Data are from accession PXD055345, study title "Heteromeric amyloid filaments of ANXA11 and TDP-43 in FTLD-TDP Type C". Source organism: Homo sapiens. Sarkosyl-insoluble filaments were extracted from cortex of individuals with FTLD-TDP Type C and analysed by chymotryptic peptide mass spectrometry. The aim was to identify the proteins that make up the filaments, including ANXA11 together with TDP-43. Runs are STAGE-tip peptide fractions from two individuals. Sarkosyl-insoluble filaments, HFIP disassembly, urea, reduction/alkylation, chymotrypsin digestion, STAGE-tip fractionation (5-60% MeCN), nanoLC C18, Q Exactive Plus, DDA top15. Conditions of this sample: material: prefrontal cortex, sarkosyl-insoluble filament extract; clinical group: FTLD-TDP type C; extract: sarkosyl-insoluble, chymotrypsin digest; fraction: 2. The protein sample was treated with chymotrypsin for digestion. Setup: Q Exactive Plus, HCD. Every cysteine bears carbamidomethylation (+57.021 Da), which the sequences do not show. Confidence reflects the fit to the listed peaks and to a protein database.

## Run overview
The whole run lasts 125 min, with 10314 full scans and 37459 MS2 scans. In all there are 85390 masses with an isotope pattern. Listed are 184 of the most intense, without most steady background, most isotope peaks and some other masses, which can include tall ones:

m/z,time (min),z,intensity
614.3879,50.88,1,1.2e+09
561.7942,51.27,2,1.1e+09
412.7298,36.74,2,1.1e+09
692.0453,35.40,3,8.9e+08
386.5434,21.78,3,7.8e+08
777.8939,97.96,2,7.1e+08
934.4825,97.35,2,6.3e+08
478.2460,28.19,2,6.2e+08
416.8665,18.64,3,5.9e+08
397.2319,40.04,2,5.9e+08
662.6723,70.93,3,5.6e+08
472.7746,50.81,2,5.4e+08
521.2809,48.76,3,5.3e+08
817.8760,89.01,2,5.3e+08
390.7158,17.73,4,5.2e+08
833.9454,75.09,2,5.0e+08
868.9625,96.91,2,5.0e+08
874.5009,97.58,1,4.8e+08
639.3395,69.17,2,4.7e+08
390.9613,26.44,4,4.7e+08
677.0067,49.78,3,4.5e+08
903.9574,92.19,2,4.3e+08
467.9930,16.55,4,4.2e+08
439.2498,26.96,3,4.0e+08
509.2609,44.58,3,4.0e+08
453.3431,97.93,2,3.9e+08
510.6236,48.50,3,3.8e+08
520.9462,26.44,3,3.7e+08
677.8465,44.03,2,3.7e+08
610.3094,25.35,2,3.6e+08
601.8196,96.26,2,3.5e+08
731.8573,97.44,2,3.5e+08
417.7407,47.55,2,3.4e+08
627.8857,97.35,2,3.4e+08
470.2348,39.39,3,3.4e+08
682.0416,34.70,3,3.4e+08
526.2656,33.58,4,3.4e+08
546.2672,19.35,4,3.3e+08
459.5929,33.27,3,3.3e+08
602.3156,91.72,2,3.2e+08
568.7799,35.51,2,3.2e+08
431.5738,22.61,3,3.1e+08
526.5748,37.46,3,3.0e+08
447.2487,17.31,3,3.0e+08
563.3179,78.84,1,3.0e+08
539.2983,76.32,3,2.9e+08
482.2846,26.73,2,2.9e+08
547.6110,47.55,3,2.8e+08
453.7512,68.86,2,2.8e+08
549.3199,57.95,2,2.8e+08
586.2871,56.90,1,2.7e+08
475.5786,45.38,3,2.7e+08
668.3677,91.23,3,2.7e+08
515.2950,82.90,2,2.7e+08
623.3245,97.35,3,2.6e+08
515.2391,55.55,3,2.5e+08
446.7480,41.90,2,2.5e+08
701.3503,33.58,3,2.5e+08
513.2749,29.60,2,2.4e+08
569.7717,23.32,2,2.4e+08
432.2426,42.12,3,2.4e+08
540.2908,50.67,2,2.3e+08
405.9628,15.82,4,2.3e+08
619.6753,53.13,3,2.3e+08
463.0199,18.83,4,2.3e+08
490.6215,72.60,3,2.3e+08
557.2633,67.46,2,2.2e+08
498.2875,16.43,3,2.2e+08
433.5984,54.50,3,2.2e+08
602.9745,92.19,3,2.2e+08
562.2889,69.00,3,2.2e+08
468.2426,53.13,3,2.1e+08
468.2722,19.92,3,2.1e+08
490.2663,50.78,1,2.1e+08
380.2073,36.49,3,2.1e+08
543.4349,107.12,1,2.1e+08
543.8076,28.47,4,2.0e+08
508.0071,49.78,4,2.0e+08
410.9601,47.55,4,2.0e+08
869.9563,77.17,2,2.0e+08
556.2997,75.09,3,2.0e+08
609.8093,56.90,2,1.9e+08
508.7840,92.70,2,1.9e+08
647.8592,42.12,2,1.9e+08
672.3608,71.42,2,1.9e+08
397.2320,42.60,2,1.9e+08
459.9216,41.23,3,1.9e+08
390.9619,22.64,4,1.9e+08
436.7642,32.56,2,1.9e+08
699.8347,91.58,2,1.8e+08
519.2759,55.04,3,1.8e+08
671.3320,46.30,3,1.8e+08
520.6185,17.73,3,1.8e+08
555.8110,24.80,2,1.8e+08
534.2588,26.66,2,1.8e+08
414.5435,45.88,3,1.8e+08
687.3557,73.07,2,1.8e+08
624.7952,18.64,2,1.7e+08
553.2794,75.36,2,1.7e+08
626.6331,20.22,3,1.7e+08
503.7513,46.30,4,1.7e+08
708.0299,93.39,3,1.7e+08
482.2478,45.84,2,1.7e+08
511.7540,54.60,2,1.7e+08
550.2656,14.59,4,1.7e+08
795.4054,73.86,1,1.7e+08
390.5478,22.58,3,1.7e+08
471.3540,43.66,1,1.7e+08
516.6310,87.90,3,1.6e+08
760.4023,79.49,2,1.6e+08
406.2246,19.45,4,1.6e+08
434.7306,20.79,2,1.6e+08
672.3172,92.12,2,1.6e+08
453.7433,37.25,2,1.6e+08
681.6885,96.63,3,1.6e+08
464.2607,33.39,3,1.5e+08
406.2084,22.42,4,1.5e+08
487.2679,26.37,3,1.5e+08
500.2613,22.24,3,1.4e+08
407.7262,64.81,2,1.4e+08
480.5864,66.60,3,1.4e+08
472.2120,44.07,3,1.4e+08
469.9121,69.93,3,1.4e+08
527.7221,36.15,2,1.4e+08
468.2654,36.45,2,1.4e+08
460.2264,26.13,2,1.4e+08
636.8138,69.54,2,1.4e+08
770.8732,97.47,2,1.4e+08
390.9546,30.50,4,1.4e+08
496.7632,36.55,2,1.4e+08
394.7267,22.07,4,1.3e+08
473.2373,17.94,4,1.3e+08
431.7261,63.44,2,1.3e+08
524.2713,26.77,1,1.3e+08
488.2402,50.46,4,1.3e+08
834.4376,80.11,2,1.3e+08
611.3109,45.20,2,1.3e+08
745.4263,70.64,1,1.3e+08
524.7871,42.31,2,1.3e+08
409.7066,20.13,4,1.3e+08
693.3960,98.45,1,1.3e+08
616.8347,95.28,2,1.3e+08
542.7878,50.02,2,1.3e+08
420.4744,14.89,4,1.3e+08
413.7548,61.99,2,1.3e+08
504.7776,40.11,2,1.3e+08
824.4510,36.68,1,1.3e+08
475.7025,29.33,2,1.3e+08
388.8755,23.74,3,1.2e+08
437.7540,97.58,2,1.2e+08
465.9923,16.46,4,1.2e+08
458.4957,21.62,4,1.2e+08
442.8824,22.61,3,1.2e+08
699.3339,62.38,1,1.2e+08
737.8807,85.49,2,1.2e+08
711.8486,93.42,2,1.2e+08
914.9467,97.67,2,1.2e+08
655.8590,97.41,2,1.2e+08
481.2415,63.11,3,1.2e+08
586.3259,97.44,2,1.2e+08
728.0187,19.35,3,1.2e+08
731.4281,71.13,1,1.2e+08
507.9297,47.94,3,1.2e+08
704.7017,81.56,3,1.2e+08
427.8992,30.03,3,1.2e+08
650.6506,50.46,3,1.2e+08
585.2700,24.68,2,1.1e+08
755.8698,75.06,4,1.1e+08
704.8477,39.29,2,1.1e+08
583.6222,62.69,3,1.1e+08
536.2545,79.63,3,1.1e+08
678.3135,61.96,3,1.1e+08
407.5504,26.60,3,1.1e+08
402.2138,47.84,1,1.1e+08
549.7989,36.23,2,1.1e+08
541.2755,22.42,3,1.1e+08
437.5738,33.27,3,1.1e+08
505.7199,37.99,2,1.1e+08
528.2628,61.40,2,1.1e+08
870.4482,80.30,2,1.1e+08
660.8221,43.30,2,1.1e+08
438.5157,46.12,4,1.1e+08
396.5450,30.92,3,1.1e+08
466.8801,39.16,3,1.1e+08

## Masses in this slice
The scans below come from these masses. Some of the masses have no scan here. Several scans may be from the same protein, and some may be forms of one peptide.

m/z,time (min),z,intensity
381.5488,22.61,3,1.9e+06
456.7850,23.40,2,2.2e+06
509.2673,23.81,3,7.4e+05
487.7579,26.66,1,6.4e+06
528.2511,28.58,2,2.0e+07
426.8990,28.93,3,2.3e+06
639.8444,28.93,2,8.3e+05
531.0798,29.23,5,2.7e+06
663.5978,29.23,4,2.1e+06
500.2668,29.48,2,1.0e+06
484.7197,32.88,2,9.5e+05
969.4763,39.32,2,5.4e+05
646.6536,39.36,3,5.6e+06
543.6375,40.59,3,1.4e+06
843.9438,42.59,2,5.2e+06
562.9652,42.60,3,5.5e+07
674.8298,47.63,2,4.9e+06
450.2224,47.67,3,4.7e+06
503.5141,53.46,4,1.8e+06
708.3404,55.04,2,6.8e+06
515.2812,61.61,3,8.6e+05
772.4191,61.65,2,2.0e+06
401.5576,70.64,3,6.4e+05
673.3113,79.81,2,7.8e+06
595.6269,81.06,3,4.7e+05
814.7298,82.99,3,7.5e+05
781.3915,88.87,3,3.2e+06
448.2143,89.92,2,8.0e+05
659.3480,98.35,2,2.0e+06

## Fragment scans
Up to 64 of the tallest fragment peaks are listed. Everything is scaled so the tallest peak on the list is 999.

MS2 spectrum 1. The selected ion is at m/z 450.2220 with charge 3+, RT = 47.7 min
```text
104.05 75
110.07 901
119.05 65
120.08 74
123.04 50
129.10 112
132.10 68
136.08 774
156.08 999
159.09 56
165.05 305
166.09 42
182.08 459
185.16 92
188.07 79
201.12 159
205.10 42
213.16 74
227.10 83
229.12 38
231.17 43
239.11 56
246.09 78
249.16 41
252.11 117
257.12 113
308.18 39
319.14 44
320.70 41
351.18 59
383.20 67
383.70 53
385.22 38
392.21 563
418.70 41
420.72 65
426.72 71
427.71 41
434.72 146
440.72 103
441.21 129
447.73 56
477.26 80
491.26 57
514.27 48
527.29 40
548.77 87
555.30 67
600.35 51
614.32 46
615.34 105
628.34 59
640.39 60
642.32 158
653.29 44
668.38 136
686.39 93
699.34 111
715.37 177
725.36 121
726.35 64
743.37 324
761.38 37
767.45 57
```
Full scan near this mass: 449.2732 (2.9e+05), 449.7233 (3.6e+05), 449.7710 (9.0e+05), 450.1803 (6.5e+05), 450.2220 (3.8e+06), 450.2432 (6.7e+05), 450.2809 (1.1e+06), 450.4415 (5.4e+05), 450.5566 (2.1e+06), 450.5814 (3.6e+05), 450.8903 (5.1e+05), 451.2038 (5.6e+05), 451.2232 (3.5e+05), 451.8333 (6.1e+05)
Suggested sequence: HNVKPEYLDAY
Posterior probability: 99%
From: Protein NipSnap homolog 1 (NIPSNAP1, Q9BPW8)
Peak annotations:
| m/z | ion |
|---|---|
| 182.08 | y1 |
| 252.11 | b2 |
| 351.18 | b3 |
| 434.72 | b7++ |
| 491.26 | b8++ |
| 548.77 | b9++ |
| 110.07 | immonium H |
| 136.08 | immonium Y |

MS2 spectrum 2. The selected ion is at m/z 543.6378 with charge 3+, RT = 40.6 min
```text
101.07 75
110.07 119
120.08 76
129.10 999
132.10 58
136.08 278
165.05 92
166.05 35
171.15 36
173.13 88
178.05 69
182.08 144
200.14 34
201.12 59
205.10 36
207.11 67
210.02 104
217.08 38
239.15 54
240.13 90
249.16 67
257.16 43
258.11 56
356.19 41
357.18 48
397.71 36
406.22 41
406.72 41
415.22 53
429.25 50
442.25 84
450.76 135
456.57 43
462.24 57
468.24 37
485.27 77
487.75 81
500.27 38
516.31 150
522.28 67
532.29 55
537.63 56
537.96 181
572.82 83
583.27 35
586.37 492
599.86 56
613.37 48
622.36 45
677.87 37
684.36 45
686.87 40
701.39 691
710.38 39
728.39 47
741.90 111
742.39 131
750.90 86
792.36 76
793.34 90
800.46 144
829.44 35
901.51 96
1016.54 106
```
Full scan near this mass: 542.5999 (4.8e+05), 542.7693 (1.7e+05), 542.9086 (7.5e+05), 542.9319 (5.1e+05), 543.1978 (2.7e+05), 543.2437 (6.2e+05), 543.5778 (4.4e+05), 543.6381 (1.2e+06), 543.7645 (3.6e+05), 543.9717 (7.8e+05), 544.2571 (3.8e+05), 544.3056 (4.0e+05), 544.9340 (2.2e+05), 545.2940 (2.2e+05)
Suggested sequence: KQEVKDTVDGQRIL
Posterior probability: 99%
From: GRIP1-associated protein 1 (GRIPAP1, Q4V328)
Peak annotations:
| m/z | ion |
|---|---|
| 132.10 | y1 |
| 586.37 | y5 |
| 701.39 | y6 |
| 800.46 | y7 |
| 901.51 | y8 |
| 1016.54 | y9 |
| 572.82 | y10++ |
| 622.36 | y11++ |
| 686.87 | y12++ |
| 750.90 | y13++ |
| 257.16 | b2 |
| 485.27 | b4 |
| 613.37 | b5 |
| 728.39 | b6 |
| 829.44 | b7 |
| 415.22 | b7++ |
| 522.28 | b9++ |
| 684.36 | y6-NH3 |
| 677.87 | y12-H2O++ |
| 741.90 | y13-H2O++ |
| 742.39 | y13-NH3++ |
| 239.15 | b2-H2O |
| 240.13 | b2-NH3 |
| 120.08 | b2-H2O++ |
| 468.24 | b4-NH3 |
| 710.38 | b6-H2O |
| 356.19 | b6-NH3++ |
| 406.22 | b7-H2O++ |
| 537.63 | parent-H2O+++ |
| 537.96 | parent-NH3+++ |
| 173.13 | internal TV-CO |
| 201.12 | internal TV |
| 217.08 | internal DT |
| 258.11 | internal QE |
| 357.18 | internal QEV |
| 101.07 | immonium Q |
| 406.72 | b7-H2O++ M+1 |

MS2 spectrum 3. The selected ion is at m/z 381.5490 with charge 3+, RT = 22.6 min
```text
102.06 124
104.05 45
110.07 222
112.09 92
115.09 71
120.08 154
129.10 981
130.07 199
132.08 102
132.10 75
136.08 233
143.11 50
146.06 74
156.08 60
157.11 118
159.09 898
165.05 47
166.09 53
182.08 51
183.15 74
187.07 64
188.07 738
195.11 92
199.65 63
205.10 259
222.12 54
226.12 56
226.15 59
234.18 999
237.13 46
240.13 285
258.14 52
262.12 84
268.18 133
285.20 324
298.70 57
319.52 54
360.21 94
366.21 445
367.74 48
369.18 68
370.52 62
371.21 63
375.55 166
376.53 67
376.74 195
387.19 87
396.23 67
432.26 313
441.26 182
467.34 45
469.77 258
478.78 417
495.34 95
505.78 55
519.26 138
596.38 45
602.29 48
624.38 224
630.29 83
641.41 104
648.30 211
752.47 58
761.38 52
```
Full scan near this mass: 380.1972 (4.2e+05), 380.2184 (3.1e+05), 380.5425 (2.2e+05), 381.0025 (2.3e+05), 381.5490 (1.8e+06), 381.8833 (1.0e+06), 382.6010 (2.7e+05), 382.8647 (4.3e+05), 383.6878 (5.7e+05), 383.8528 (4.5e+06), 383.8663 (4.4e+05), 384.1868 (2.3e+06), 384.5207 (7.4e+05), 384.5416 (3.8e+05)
Suggested sequence: RKPLEKEGW
Posterior probability: 99%
From: Catenin delta-1 (CTNND1, O60716)
Peak annotations:
| m/z | ion |
|---|---|
| 205.10 | y1 |
| 262.12 | y2 |
| 519.26 | y4 |
| 648.30 | y5 |
| 761.38 | y6 |
| 285.20 | b2 |
| 143.11 | b2++ |
| 495.34 | b4 |
| 624.38 | b5 |
| 752.47 | b6 |
| 376.74 | b6++ |
| 441.26 | b7++ |
| 469.77 | b8++ |
| 630.29 | y5-H2O |
| 268.18 | b2-NH3 |
| 367.74 | b6-H2O++ |
| 432.26 | b7-H2O++ |
| 467.34 | a4 |
| 596.38 | a5 |
| 375.55 | parent-H2O+++ |
| 369.18 | internal EKE-H2O |
| 387.19 | internal EKE |
| 102.06 | immonium E |
| 112.09 | immonium R-NH3 |
| 159.09 | immonium W |

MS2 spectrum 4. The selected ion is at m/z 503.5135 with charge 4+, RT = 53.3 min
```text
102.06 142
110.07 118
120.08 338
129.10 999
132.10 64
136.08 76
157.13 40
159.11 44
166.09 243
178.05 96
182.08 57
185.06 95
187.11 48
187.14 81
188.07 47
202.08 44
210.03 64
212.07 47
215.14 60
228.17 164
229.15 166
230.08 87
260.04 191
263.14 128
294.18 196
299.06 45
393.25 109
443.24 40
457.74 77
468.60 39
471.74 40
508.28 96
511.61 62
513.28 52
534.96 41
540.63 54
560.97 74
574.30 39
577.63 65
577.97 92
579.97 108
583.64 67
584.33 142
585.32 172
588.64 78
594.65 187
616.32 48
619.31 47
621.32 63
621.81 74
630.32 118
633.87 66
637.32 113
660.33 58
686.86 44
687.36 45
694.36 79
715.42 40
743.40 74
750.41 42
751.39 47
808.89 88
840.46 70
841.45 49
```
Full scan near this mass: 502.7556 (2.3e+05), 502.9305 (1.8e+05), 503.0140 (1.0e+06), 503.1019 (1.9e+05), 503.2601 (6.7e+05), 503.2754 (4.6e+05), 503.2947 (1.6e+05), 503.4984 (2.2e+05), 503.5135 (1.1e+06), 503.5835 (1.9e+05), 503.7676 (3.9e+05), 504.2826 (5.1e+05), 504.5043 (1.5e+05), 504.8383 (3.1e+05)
Suggested sequence: DNTGRGKSKSVELEDVKF isolated at M+2
Posterior probability: 90%
From: AP-1 complex subunit mu-1 (AP1M1, Q9BXS5)
Peak annotations:
| m/z | ion |
|---|---|
| 166.09 | y1 |
| 294.18 | y2 |
| 393.25 | y3 |
| 508.28 | y4 |
| 637.32 | y5 |
| 750.41 | y6 |
| 230.08 | b2 |
| 630.32 | b12++ |
| 686.86 | b13++ |
| 751.39 | b14++ |
| 808.89 | b15++ |
| 619.31 | y5-H2O |
| 212.07 | b2-H2O |
| 621.32 | b12-H2O++ |
| 621.81 | b12-NH3++ |
| 202.08 | a2 |
| 102.06 | immonium E |
| 120.08 | immonium F |

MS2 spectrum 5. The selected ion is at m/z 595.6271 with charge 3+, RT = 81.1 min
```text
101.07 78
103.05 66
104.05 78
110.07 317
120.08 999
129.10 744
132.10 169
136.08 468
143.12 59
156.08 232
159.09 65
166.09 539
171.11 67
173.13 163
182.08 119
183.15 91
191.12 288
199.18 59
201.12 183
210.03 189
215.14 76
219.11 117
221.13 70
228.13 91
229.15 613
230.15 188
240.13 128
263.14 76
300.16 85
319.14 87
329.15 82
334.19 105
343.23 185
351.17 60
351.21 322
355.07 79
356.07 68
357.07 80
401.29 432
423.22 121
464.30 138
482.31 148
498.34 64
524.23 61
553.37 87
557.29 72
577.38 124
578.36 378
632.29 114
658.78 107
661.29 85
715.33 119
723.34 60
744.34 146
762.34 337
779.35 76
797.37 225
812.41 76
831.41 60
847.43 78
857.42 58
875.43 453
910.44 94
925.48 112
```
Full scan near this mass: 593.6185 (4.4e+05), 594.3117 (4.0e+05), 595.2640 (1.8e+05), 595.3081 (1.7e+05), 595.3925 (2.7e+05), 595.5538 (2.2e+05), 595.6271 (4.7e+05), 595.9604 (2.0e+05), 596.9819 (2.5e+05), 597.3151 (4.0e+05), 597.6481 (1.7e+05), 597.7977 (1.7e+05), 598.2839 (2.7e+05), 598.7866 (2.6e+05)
Suggested sequence: ERYPDTLLGSTEKEF
Posterior probability: 90%
From: A-type voltage-gated potassium channel KCND3 (KCND3, Q9UK17)
Peak annotations:
| m/z | ion |
|---|---|
| 166.09 | y1 |
| 423.22 | y3 |
| 797.37 | y7 |
| 910.44 | y8 |
| 661.29 | b5 |
| 762.34 | b6 |
| 875.43 | b7 |
| 779.35 | y7-H2O |
| 744.34 | b6-H2O |
| 857.42 | b7-H2O |
| 847.43 | a7 |
| 120.08 | immonium F |
| 136.08 | immonium Y |

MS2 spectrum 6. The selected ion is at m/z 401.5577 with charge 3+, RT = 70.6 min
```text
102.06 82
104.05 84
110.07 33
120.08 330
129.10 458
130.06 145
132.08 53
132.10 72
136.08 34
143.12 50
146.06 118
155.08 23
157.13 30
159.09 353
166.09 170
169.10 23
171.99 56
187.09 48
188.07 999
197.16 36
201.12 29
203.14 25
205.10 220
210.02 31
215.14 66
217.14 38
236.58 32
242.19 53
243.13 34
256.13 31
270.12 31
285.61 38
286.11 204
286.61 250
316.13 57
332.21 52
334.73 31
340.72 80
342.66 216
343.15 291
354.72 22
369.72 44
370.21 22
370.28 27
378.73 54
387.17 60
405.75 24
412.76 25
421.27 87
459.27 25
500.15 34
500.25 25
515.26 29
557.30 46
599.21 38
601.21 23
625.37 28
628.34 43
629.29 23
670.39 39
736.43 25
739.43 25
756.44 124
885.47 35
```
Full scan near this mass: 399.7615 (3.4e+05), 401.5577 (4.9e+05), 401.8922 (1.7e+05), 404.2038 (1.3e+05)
Suggested sequence: KLKPGTMIEW
Posterior probability: 90%
From: Protein NipSnap homolog 1 (NIPSNAP1, Q9BPW8)
Peak annotations:
| m/z | ion |
|---|---|
| 205.10 | y1 |
| 242.19 | b2 |
| 370.28 | b3 |
| 756.44 | b7 |
| 378.73 | b7++ |
| 187.09 | y1-H2O |
| 316.13 | y2-H2O |
| 369.72 | b7-H2O++ |
| 370.21 | b7-NH3++ |
| 102.06 | immonium E |
| 104.05 | immonium M |
| 159.09 | immonium W |

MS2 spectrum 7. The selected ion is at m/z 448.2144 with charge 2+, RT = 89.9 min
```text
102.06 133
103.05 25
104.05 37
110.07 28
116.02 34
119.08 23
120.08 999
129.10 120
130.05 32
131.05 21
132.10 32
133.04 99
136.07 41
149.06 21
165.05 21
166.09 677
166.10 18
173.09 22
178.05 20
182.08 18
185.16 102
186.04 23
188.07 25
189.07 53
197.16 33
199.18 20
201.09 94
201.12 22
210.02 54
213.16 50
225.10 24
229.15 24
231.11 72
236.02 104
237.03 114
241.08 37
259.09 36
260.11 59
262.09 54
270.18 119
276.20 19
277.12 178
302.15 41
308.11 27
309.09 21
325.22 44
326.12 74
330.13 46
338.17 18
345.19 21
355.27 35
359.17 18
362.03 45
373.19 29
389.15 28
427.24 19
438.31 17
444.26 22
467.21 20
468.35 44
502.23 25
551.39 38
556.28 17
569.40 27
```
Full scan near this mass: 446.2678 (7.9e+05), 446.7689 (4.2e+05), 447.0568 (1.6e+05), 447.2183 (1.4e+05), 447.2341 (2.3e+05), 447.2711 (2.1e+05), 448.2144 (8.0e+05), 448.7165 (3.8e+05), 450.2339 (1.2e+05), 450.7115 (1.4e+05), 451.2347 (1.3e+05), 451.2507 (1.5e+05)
Suggested sequence: unknown

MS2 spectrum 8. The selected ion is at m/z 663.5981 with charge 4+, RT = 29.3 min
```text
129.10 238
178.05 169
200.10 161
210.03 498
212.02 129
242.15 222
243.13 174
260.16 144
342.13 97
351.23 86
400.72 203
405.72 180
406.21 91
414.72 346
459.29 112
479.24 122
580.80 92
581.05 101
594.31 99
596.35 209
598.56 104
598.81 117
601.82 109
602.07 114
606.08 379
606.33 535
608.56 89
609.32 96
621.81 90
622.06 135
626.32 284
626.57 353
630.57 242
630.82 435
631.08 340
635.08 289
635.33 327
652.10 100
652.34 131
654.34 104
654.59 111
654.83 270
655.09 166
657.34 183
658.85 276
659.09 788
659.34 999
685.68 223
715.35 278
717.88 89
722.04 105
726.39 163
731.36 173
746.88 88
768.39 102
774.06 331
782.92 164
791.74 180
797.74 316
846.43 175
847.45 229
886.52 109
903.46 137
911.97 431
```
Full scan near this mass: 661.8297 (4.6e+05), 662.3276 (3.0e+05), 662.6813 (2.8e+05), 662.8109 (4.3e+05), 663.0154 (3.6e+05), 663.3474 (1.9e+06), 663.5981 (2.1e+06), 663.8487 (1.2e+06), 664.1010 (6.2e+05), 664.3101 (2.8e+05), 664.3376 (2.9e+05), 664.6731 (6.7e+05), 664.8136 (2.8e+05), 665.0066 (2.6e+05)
Suggested sequence: NDSRNKIEELQQRKEADHKAQL isolated at M+1
Posterior probability: 90%
From: GRIP1-associated protein 1 (GRIPAP1, Q4V328)
Peak annotations:
| m/z | ion |
|---|---|
| 260.16 | y2 |
| 459.29 | y4 |
| 596.35 | y5 |
| 726.39 | y12++ |
| 782.92 | y13++ |
| 847.45 | y14++ |
| 911.97 | y15++ |
| 606.08 | y20++++ |
| 715.35 | b6 |
| 414.72 | b7++ |
| 479.24 | b8++ |
| 685.68 | b17+++ |
| 731.36 | b18+++ |
| 774.06 | b19+++ |
| 797.74 | b20+++ |
| 242.15 | y2-H2O |
| 243.13 | y2-NH3 |
| 717.88 | y12-NH3++ |
| 903.46 | y15-NH3++ |
| 405.72 | b7-H2O++ |
| 406.21 | b7-NH3++ |
| 658.85 | parent-H2O++++ |
| 659.09 | parent-NH3++++ |
| 606.33 | y20++++ M+1 |
| 659.34 | parent-NH3++++ M+1 |

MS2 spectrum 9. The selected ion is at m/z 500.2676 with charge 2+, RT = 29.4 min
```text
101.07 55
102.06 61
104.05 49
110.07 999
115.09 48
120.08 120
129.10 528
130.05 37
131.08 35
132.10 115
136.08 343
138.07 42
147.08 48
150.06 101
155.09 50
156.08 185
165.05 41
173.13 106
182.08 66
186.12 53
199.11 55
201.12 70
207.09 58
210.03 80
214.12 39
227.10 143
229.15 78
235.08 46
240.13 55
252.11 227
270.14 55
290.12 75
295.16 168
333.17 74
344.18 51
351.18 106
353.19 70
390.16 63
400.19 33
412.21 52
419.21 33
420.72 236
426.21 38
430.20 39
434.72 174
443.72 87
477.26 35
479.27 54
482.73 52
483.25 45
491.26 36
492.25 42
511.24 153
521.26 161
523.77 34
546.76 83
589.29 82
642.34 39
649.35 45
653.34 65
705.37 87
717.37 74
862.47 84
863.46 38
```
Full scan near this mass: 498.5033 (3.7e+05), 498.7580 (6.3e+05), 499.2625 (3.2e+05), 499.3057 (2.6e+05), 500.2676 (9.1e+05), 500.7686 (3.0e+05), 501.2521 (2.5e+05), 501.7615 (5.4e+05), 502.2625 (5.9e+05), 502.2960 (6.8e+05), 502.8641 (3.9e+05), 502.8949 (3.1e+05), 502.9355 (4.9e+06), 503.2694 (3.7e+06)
Compared with scan 1, this peptide measures about 349.12 Da lighter. Shared peaks include scan 1's b2, b3 and b7++.
Suggested sequence: HNVKPEYL
Posterior probability: 99%
From: Protein NipSnap homolog 1 (NIPSNAP1, Q9BPW8)
Peak annotations:
| m/z | ion |
|---|---|
| 132.10 | y1 |
| 295.16 | y2 |
| 521.26 | y4 |
| 649.35 | y5 |
| 862.47 | y7 |
| 252.11 | b2 |
| 351.18 | b3 |
| 479.27 | b4 |
| 705.37 | b6 |
| 353.19 | b6++ |
| 434.72 | b7++ |
| 235.08 | b2-NH3 |
| 333.17 | b3-H2O |
| 344.18 | b6-H2O++ |
| 491.26 | parent-H2O++ |
| 186.12 | internal NV-CO |
| 199.11 | internal PE-CO |
| 214.12 | internal NV |
| 227.10 | internal PE |
| 390.16 | internal PEY |
| 102.06 | immonium E |
| 110.07 | immonium H |
| 136.08 | immonium Y |

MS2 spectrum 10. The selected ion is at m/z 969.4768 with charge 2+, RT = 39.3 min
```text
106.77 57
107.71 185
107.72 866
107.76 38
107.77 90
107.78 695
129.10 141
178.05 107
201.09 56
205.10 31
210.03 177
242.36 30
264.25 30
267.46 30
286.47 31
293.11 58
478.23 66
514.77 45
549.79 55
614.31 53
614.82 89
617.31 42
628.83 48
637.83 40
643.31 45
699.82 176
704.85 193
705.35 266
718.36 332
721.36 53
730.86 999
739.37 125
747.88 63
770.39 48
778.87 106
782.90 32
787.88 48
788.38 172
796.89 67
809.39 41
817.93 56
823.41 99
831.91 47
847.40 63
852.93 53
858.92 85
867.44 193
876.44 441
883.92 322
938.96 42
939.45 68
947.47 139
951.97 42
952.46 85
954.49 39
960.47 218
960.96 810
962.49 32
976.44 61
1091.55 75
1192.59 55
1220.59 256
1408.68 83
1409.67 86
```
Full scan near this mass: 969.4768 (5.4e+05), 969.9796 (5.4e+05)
Suggested sequence: AYKDLQSREETRNAAW
Posterior probability: 99%
From: Protein NipSnap homolog 1 (NIPSNAP1, Q9BPW8)
Peak annotations:
| m/z | ion |
|---|---|
| 205.10 | y1 |
| 617.31 | y5 |
| 718.36 | y6 |
| 847.40 | y7 |
| 976.44 | y8 |
| 730.86 | y12++ |
| 788.38 | y13++ |
| 478.23 | b4 |
| 962.49 | b8 |
| 1091.55 | b9 |
| 1220.59 | b10 |
| 739.37 | b12++ |
| 831.91 | b14++ |
| 867.44 | b15++ |
| 787.88 | b13-NH3++ |
| 823.41 | b14-NH3++ |
| 858.92 | b15-NH3++ |
| 1192.59 | a10 |
| 960.47 | parent-H2O++ |
| 960.96 | parent-NH3++ |

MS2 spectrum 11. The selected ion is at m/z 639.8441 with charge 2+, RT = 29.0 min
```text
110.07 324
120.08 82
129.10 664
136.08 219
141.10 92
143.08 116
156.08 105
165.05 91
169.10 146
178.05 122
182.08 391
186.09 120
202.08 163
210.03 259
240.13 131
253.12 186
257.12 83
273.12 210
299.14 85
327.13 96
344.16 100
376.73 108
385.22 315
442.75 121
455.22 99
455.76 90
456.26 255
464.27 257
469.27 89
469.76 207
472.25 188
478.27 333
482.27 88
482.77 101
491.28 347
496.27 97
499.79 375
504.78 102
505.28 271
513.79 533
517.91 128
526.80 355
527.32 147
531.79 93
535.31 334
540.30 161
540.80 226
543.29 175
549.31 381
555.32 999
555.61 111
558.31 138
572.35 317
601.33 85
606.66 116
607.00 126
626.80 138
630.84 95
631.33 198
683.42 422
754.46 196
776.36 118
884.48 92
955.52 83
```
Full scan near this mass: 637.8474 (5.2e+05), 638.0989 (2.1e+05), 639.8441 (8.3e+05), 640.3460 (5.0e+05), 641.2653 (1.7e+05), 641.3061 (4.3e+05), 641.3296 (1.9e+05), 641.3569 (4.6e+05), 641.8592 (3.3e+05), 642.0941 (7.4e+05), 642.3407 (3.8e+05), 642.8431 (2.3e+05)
Suggested sequence: RLDAVKSNAAAY
Posterior probability: 99%
From: Catenin delta-1 (CTNND1, O60716)
Peak annotations:
| m/z | ion |
|---|---|
| 182.08 | y1 |
| 253.12 | y2 |
| 385.22 | b3 |
| 456.26 | b4 |
| 555.32 | b5 |
| 683.42 | b6 |
| 884.48 | b8 |
| 442.75 | b8++ |
| 478.27 | b9++ |
| 513.79 | b10++ |
| 549.31 | b11++ |
| 376.73 | b7-H2O++ |
| 469.27 | b9-H2O++ |
| 469.76 | b9-NH3++ |
| 504.78 | b10-H2O++ |
| 505.28 | b10-NH3++ |
| 540.30 | b11-H2O++ |
| 540.80 | b11-NH3++ |
| 630.84 | parent-H2O++ |
| 631.33 | parent-NH3++ |
| 143.08 | internal AA |
| 186.09 | internal NA |
| 202.08 | internal SN |
| 257.12 | internal NAA |
| 273.12 | internal SNA |
| 344.16 | internal SNAA |
| 136.08 | immonium Y |

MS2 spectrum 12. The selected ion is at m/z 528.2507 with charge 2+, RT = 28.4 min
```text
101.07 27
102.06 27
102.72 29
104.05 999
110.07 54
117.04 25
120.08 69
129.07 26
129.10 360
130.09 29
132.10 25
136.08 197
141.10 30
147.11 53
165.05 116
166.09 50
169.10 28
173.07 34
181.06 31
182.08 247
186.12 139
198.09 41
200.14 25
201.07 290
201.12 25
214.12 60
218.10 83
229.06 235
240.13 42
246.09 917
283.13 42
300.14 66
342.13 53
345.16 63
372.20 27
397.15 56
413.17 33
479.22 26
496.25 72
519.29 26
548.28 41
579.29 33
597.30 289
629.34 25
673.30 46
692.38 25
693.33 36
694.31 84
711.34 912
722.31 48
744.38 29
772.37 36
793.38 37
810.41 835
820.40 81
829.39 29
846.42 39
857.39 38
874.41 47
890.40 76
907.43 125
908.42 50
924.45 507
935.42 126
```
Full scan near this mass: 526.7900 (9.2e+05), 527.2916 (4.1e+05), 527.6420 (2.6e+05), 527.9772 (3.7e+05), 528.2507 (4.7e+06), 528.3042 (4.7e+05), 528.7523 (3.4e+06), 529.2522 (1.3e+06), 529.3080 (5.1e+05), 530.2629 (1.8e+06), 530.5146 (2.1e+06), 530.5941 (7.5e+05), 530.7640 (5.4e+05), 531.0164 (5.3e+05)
Suggested sequence: MNVNTRGTY
Posterior probability: 99%
From: Hydroxysteroid dehydrogenase-like protein 2 (HSDL2, Q6YN16)
Peak annotations:
| m/z | ion |
|---|---|
| 182.08 | y1 |
| 283.13 | y2 |
| 496.25 | y4 |
| 597.30 | y5 |
| 711.34 | y6 |
| 810.41 | y7 |
| 924.45 | y8 |
| 246.09 | b2 |
| 345.16 | b3 |
| 874.41 | b8 |
| 479.22 | y4-NH3 |
| 579.29 | y5-H2O |
| 693.33 | y6-H2O |
| 694.31 | y6-NH3 |
| 793.38 | y7-NH3 |
| 907.43 | y8-NH3 |
| 229.06 | b2-NH3 |
| 857.39 | b8-NH3 |
| 218.10 | a2 |
| 186.12 | internal NV-CO |
| 214.12 | internal NV |
| 372.20 | internal NTR |
| 104.05 | immonium M |
| 136.08 | immonium Y |

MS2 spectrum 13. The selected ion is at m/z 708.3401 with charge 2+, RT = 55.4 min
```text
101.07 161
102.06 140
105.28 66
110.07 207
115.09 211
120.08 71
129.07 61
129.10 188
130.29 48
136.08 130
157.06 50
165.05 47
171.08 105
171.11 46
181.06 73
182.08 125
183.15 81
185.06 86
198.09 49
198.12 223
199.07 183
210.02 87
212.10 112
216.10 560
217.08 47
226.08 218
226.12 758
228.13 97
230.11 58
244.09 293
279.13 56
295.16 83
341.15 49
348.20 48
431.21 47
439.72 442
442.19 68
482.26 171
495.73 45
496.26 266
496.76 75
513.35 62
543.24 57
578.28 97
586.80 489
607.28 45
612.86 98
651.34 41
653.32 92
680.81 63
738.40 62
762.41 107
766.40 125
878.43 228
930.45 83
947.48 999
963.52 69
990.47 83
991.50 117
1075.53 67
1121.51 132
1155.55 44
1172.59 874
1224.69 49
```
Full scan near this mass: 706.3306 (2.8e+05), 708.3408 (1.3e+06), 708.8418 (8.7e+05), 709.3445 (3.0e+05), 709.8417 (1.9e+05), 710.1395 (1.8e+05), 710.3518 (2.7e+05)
Suggested sequence: NEPQPRMGPNIY
Posterior probability: 90%
From: Protein NipSnap homolog 1 (NIPSNAP1, Q9BPW8)
Peak annotations:
| m/z | ion |
|---|---|
| 182.08 | y1 |
| 295.16 | y2 |
| 947.48 | y8 |
| 1075.53 | y9 |
| 1172.59 | y10 |
| 586.80 | y10++ |
| 244.09 | b2 |
| 341.15 | b3 |
| 1121.51 | b10 |
| 930.45 | y8-NH3 |
| 1155.55 | y10-NH3 |
| 578.28 | y10-NH3++ |
| 226.08 | b2-H2O |
| 216.10 | a2 |
| 198.12 | internal PQ-CO |
| 212.10 | internal PN |
| 226.12 | internal PQ |
| 228.13 | internal NI |
| 653.32 | internal PRMGPN |
| 101.07 | immonium Q |
| 102.06 | immonium E |
| 136.08 | immonium Y |

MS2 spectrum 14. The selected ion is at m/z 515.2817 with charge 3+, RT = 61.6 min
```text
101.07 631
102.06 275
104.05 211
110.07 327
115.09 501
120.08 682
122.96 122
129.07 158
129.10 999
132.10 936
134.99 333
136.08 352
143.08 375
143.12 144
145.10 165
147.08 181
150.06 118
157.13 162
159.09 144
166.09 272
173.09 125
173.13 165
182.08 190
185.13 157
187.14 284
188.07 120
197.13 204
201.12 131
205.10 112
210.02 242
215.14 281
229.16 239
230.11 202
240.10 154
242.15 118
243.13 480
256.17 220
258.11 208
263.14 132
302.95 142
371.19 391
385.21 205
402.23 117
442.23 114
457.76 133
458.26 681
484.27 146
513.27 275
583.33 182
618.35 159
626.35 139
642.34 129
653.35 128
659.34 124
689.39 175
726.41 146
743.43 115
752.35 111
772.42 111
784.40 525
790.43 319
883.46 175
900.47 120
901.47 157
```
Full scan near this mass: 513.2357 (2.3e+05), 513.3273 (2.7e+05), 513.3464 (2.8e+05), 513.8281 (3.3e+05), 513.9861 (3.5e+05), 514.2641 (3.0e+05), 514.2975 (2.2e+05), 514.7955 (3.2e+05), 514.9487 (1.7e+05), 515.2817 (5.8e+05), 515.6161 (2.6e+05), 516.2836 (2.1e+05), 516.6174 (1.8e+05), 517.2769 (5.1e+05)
Suggested sequence: AALEQIQTAKTQEL
Posterior probability: 99%
From: GRIP1-associated protein 1 (GRIPAP1, Q4V328)
Peak annotations:
| m/z | ion |
|---|---|
| 132.10 | y1 |
| 618.35 | y5 |
| 689.39 | y6 |
| 790.43 | y7 |
| 143.08 | b2 |
| 256.17 | b3 |
| 385.21 | b4 |
| 513.27 | b5 |
| 626.35 | b6 |
| 642.34 | b12++ |
| 243.13 | y2-H2O |
| 371.19 | y3-H2O |
| 772.42 | y7-H2O |
| 900.47 | y8-H2O |
| 901.47 | y8-NH3 |
| 115.09 | a2 |
| 402.23 | internal TAKT |
| 442.23 | internal ALEQ |
| 101.07 | immonium Q |
| 102.06 | immonium E |

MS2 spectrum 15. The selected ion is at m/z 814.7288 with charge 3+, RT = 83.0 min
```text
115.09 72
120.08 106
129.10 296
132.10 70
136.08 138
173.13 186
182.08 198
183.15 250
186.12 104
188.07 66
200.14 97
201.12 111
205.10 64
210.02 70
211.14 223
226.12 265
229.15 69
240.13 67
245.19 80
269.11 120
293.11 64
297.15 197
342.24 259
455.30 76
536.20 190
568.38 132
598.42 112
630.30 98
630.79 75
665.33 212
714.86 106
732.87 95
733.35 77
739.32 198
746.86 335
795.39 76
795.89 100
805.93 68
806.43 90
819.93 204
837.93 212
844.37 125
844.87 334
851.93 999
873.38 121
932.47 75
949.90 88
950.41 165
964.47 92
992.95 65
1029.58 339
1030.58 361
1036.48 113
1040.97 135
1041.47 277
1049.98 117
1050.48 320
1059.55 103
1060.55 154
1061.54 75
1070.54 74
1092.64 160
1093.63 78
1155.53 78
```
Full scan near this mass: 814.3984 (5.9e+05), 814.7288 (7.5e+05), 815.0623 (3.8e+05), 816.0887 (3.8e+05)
Suggested sequence: no confident match

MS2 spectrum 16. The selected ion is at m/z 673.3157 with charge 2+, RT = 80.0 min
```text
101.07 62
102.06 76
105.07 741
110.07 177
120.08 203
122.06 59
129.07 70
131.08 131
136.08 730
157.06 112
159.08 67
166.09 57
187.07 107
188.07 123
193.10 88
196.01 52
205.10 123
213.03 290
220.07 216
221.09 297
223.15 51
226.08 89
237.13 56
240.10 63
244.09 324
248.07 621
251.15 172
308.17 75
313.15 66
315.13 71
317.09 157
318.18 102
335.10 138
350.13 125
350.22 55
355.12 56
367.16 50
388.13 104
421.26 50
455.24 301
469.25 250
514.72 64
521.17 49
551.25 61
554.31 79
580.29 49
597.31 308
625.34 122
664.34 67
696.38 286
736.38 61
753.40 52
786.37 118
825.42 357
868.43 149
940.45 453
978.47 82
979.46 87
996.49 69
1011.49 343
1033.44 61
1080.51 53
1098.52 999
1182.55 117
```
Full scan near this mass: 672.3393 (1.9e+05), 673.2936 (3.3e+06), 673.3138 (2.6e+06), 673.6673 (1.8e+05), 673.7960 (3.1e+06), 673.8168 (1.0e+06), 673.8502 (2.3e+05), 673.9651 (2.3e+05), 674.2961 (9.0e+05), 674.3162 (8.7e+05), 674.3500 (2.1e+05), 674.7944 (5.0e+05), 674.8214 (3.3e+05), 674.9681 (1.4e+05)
Suggested sequence: YGEQDQAVHLW
Posterior probability: 90%
From: Protein NipSnap homolog 1 (NIPSNAP1, Q9BPW8) (or a close relative)
Peak annotations:
| m/z | ion |
|---|---|
| 205.10 | y1 |
| 318.18 | y2 |
| 455.24 | y3 |
| 554.31 | y4 |
| 625.34 | y5 |
| 753.40 | y6 |
| 868.43 | y7 |
| 996.49 | y8 |
| 1182.55 | y10 |
| 221.09 | b2 |
| 350.13 | b3 |
| 514.72 | b9++ |
| 736.38 | y6-NH3 |
| 978.47 | y8-H2O |
| 979.46 | y8-NH3 |
| 193.10 | a2 |
| 308.17 | internal AVH |
| 315.13 | internal GEQ |
| 350.22 | internal VHL |
| 421.26 | internal AVHL |
| 101.07 | immonium Q |
| 102.06 | immonium E |
| 110.07 | immonium H |
| 136.08 | immonium Y |

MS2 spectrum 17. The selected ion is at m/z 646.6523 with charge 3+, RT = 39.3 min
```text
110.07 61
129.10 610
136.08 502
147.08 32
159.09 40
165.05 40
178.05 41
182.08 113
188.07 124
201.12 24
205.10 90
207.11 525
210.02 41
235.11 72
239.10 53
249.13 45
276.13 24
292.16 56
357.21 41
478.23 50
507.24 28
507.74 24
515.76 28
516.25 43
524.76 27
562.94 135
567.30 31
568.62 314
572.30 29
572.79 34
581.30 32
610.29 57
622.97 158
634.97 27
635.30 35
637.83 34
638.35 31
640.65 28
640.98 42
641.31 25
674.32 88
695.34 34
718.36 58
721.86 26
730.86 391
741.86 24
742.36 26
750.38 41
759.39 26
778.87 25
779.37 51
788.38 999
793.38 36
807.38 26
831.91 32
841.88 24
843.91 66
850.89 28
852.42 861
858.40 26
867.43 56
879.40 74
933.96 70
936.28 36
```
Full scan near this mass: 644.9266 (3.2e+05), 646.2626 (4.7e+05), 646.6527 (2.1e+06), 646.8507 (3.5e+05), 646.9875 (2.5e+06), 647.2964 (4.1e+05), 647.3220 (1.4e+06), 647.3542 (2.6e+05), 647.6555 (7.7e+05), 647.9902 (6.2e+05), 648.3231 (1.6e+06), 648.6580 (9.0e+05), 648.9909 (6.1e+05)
The same neutral mass as scan 10, at another charge and at about the same time. Recurring here: that scan's b4, b14++, b15++, y1, y6, y12++ and y13++.
Suggested sequence: AYKDLQSREETRNAAW
Posterior probability: 99%
From: Protein NipSnap homolog 1 (NIPSNAP1, Q9BPW8)
Peak annotations:
| m/z | ion |
|---|---|
| 205.10 | y1 |
| 276.13 | y2 |
| 718.36 | y6 |
| 610.29 | y10++ |
| 674.32 | y11++ |
| 730.86 | y12++ |
| 788.38 | y13++ |
| 852.42 | y14++ |
| 568.62 | y14+++ |
| 933.96 | y15++ |
| 622.97 | y15+++ |
| 235.11 | b2 |
| 478.23 | b4 |
| 831.91 | b14++ |
| 867.43 | b15++ |
| 721.86 | y12-H2O++ |
| 779.37 | y13-H2O++ |
| 843.91 | y14-NH3++ |
| 207.11 | a2 |
| 640.65 | parent-H2O+++ |
| 640.98 | parent-NH3+++ |
| 292.16 | internal YK |
| 357.21 | internal KDL |
| 136.08 | immonium Y |
| 159.09 | immonium W |

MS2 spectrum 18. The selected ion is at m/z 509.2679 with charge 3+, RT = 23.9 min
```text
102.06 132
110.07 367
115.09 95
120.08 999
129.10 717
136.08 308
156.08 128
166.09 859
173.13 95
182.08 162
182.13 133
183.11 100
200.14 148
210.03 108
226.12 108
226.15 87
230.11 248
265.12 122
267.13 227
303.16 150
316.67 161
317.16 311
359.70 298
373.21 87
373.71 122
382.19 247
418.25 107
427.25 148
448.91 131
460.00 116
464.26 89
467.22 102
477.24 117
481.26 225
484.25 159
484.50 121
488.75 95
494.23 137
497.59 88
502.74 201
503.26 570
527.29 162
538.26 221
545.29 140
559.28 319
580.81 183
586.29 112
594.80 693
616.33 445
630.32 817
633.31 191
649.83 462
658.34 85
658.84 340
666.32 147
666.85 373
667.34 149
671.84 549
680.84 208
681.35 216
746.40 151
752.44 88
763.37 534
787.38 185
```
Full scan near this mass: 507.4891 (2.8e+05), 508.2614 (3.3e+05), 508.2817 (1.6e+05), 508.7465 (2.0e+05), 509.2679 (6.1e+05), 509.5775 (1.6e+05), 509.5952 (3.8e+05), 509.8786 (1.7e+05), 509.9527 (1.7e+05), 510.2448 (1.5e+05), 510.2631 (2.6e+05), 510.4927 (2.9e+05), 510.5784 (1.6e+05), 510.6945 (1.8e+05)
Suggested sequence: QVHREIPQAERY
Posterior probability: 99%
From: Catenin delta-1 (CTNND1, O60716)
Peak annotations:
| m/z | ion |
|---|---|
| 182.08 | y1 |
| 467.22 | y3 |
| 538.26 | y4 |
| 666.32 | y5 |
| 763.37 | y6 |
| 382.19 | y6++ |
| 649.83 | y10++ |
| 594.80 | b10++ |
| 633.31 | b5-NH3 |
| 316.67 | b5-H2O++ |
| 317.16 | b5-NH3++ |
| 746.40 | b6-NH3 |
| 373.21 | b6-H2O++ |
| 586.29 | b10-NH3++ |
| 200.14 | a2 |
| 102.06 | immonium E |
| 110.07 | immonium H |
| 136.08 | immonium Y |

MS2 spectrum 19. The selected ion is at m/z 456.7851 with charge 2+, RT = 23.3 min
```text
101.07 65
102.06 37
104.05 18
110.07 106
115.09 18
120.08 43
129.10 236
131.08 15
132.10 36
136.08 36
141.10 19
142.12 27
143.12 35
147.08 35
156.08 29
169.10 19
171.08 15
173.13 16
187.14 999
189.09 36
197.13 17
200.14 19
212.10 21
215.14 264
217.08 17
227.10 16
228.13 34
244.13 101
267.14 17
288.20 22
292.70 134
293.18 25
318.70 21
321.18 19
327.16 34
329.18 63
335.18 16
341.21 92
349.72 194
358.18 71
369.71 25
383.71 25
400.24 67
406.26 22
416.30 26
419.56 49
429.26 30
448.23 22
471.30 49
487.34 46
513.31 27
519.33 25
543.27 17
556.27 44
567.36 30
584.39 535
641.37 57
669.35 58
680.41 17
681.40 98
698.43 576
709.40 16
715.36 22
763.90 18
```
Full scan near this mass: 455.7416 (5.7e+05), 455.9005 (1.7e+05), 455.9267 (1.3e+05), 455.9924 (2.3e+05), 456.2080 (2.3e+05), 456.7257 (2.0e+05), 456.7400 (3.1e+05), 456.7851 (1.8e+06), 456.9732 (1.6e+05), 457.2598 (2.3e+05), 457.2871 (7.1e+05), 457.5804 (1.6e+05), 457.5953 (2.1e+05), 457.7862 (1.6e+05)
Suggested sequence: unassigned

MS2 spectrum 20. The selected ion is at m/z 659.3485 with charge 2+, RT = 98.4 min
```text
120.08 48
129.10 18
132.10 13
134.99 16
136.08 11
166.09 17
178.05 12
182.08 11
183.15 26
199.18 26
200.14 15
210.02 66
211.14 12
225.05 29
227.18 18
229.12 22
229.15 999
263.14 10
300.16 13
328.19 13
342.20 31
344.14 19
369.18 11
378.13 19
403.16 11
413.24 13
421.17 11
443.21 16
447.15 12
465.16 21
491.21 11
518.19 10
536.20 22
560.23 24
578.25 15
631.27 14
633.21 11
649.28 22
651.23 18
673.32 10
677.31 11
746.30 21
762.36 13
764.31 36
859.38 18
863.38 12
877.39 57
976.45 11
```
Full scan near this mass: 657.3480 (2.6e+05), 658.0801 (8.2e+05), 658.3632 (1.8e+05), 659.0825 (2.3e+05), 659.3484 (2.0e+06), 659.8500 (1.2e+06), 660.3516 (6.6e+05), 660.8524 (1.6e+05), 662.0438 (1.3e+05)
Suggested sequence: ILDASFDDLVPL
Posterior probability: 90%
Peak annotations:
| m/z | ion |
|---|---|
| 132.10 | y1 |
| 229.15 | y2 |
| 227.18 | b2 |
| 342.20 | b3 |
| 413.24 | b4 |
| 762.36 | b7 |
| 877.39 | b8 |
| 211.14 | y2-H2O |
| 859.38 | b8-H2O |
| 199.18 | a2 |
| 229.12 | internal LD |
| 300.16 | internal LDA |
| 328.19 | internal DLV |
| 344.14 | internal DDL |
| 378.13 | internal FDD |
| 421.17 | internal DASF |
| 443.21 | internal DDLV |
| 465.16 | internal SFDD |
| 491.21 | internal FDDL |
| 120.08 | immonium F |

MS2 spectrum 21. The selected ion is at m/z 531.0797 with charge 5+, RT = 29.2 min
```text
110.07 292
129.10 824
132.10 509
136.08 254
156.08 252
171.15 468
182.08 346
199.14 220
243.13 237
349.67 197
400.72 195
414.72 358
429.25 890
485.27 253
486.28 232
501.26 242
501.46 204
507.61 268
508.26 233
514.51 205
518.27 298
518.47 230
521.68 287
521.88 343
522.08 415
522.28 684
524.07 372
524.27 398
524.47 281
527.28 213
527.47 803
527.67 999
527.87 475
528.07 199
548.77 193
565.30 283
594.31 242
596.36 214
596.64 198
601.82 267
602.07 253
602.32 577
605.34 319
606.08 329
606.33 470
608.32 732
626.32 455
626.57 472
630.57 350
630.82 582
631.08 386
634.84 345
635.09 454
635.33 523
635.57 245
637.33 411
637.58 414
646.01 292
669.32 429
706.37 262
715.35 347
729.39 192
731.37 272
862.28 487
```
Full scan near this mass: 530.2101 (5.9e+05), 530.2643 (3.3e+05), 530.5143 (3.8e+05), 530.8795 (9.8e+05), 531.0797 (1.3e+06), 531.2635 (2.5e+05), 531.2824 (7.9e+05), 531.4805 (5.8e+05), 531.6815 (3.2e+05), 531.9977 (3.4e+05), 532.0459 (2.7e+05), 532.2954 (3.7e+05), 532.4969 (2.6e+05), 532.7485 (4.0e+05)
Suggested sequence: NDSRNKIEELQQRKEADHKAQL isolated at M+1
Posterior probability: 90%
From: GRIP1-associated protein 1 (GRIPAP1, Q4V328)
Peak annotations:
| m/z | ion |
|---|---|
| 132.10 | y1 |
| 565.30 | y14+++ |
| 608.32 | y15+++ |
| 646.01 | y16+++ |
| 715.35 | b6 |
| 414.72 | b7++ |
| 731.37 | b18+++ |
| 243.13 | y2-NH3 |
| 349.67 | b6-NH3++ |
| 527.47 | parent-NH3^5 |
| 486.28 | internal SRNK |
| 110.07 | immonium H |
| 527.67 | parent-NH3^5 M+1 |
| 527.87 | parent-NH3^5 M+2 |
| 528.07 | parent-NH3^5 M+3 |

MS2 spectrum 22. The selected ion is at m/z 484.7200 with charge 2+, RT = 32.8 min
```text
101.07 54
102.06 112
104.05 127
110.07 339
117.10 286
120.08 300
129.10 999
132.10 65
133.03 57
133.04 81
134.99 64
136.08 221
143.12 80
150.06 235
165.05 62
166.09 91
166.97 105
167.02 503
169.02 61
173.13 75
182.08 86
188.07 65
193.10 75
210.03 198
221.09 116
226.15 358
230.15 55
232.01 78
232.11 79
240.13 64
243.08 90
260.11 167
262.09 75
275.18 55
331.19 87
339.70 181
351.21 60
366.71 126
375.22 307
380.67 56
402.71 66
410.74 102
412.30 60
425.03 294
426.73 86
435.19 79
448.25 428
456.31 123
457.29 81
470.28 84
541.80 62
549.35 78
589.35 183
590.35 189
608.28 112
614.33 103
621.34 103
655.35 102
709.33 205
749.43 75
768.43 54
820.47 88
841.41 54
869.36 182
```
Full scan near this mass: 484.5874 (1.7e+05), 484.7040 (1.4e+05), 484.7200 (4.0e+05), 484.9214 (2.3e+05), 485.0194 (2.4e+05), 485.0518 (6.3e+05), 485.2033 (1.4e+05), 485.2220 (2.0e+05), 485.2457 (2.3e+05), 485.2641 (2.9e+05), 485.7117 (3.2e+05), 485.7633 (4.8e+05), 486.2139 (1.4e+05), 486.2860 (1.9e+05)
Suggested sequence: VCTCPKGF
Posterior probability: 99%
From: Fibrillin-1 (FBN1, P35555)
Peak annotations:
| m/z | ion |
|---|---|
| 166.09 | y1 |
| 351.21 | y3 |
| 448.25 | y4 |
| 608.28 | y5 |
| 709.33 | y6 |
| 869.36 | y7 |
| 435.19 | y7++ |
| 260.11 | b2 |
| 232.11 | a2 |
| 120.08 | immonium F |
| 133.04 | immonium C(cam) |

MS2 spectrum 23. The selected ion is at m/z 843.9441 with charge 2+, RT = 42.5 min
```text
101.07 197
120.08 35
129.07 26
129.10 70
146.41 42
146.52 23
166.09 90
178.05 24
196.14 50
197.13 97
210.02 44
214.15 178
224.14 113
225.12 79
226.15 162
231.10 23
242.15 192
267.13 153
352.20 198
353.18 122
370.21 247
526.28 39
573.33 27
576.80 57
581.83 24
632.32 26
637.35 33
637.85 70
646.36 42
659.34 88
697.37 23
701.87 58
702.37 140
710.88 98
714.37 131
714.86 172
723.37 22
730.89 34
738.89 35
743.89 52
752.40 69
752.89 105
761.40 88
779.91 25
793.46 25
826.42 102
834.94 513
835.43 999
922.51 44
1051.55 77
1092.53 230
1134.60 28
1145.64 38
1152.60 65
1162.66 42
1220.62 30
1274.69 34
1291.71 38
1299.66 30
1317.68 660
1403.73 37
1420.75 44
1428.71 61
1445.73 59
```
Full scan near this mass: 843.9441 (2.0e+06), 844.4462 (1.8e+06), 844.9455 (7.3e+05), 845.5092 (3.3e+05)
Suggested sequence: QLQPKPRSGAVEETF
Posterior probability: 99%
From: Hydroxysteroid dehydrogenase-like protein 2 (HSDL2, Q6YN16)
Peak annotations:
| m/z | ion |
|---|---|
| 166.09 | y1 |
| 267.13 | y2 |
| 1092.53 | y10 |
| 1220.62 | y11 |
| 1317.68 | y12 |
| 659.34 | y12++ |
| 1445.73 | y13 |
| 723.37 | y13++ |
| 779.91 | y14++ |
| 242.15 | b2 |
| 370.21 | b3 |
| 1162.66 | b11 |
| 1291.71 | b12 |
| 646.36 | b12++ |
| 1420.75 | b13 |
| 710.88 | b13++ |
| 761.40 | b14++ |
| 1299.66 | y12-H2O |
| 1428.71 | y13-NH3 |
| 714.37 | y13-H2O++ |
| 714.86 | y13-NH3++ |
| 224.14 | b2-H2O |
| 225.12 | b2-NH3 |
| 352.20 | b3-H2O |
| 353.18 | b3-NH3 |
| 1145.64 | b11-NH3 |
| 573.33 | b11-NH3++ |
| 1274.69 | b12-NH3 |
| 637.35 | b12-H2O++ |
| 637.85 | b12-NH3++ |
| 1403.73 | b13-NH3 |
| 701.87 | b13-H2O++ |
| 702.37 | b13-NH3++ |
| 752.40 | b14-H2O++ |
| 752.89 | b14-NH3++ |
| 101.07 | a1 |
| 214.15 | a2 |
| 834.94 | parent-H2O++ |
| 835.43 | parent-NH3++ |
| 129.07 | internal GA |
| 226.15 | internal PK |
| 231.10 | internal ET |
| 120.08 | immonium F |

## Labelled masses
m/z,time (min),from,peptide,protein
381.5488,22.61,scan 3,RKPLEKEGW,CTNND1
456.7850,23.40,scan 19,unknown,-
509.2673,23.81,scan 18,QVHREIPQAERY,CTNND1
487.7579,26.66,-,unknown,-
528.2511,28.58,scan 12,MNVNTRGTY,HSDL2
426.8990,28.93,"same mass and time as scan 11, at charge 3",RLDAVKSNAAAY,CTNND1
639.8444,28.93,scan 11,RLDAVKSNAAAY,CTNND1
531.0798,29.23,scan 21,NDSRNKIEELQQRKEADHKAQL isolated at M+1,GRIPAP1
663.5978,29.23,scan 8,NDSRNKIEELQQRKEADHKAQL isolated at M+1,GRIPAP1
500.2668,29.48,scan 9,HNVKPEYL,NIPSNAP1
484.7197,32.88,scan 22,VCTCPKGF,FBN1
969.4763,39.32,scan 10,AYKDLQSREETRNAAW,NIPSNAP1
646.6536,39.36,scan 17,AYKDLQSREETRNAAW,NIPSNAP1
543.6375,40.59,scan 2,KQEVKDTVDGQRIL,GRIPAP1
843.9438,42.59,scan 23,QLQPKPRSGAVEETF,HSDL2
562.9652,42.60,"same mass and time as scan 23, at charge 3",QLQPKPRSGAVEETF,HSDL2
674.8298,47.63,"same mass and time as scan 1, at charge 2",HNVKPEYLDAY,NIPSNAP1
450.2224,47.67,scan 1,HNVKPEYLDAY,NIPSNAP1
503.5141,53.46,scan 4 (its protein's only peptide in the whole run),DNTGRGKSKSVELEDVKF isolated at M+2,AP1M1 (rests on one peptide)
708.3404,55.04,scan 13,NEPQPRMGPNIY,NIPSNAP1
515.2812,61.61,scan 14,AALEQIQTAKTQEL,GRIPAP1
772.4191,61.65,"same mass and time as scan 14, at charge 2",AALEQIQTAKTQEL,GRIPAP1
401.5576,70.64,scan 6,KLKPGTMIEW,NIPSNAP1
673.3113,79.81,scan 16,YGEQDQAVHLW,NIPSNAP1 (or a close relative)
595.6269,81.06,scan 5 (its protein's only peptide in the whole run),ERYPDTLLGSTEKEF,KCND3 (rests on one peptide)
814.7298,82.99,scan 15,unknown,-
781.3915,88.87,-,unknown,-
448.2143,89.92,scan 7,unknown,-
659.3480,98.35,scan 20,ILDASFDDLVPL,-

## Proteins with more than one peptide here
- Scans 1, 6, 9, 10, 13, 16 and 17: 6 peptides of Protein NipSnap homolog 1 (NIPSNAP1, Q9BPW8). These scans cover residues 77-87, 116-126, 174-185, 191-200 and 236-251 of its 284 residues. 1 of the peptides could also come from a close relative.
- Scans 2, 8, 14 and 21: 3 peptides of GRIP1-associated protein 1 (GRIPAP1, Q4V328). These scans cover residues 254-275, 343-356 and 590-603 of its 841 residues.
- Scans 3, 11 and 18: 3 peptides of Catenin delta-1 (CTNND1, O60716). These scans cover residues 378-389, 589-600 and 836-844 of its 968 residues.
- Scans 12 and 23: 2 peptides of Hydroxysteroid dehydrogenase-like protein 2 (HSDL2, Q6YN16). These scans cover residues 122-130 and 300-314 of its 418 residues.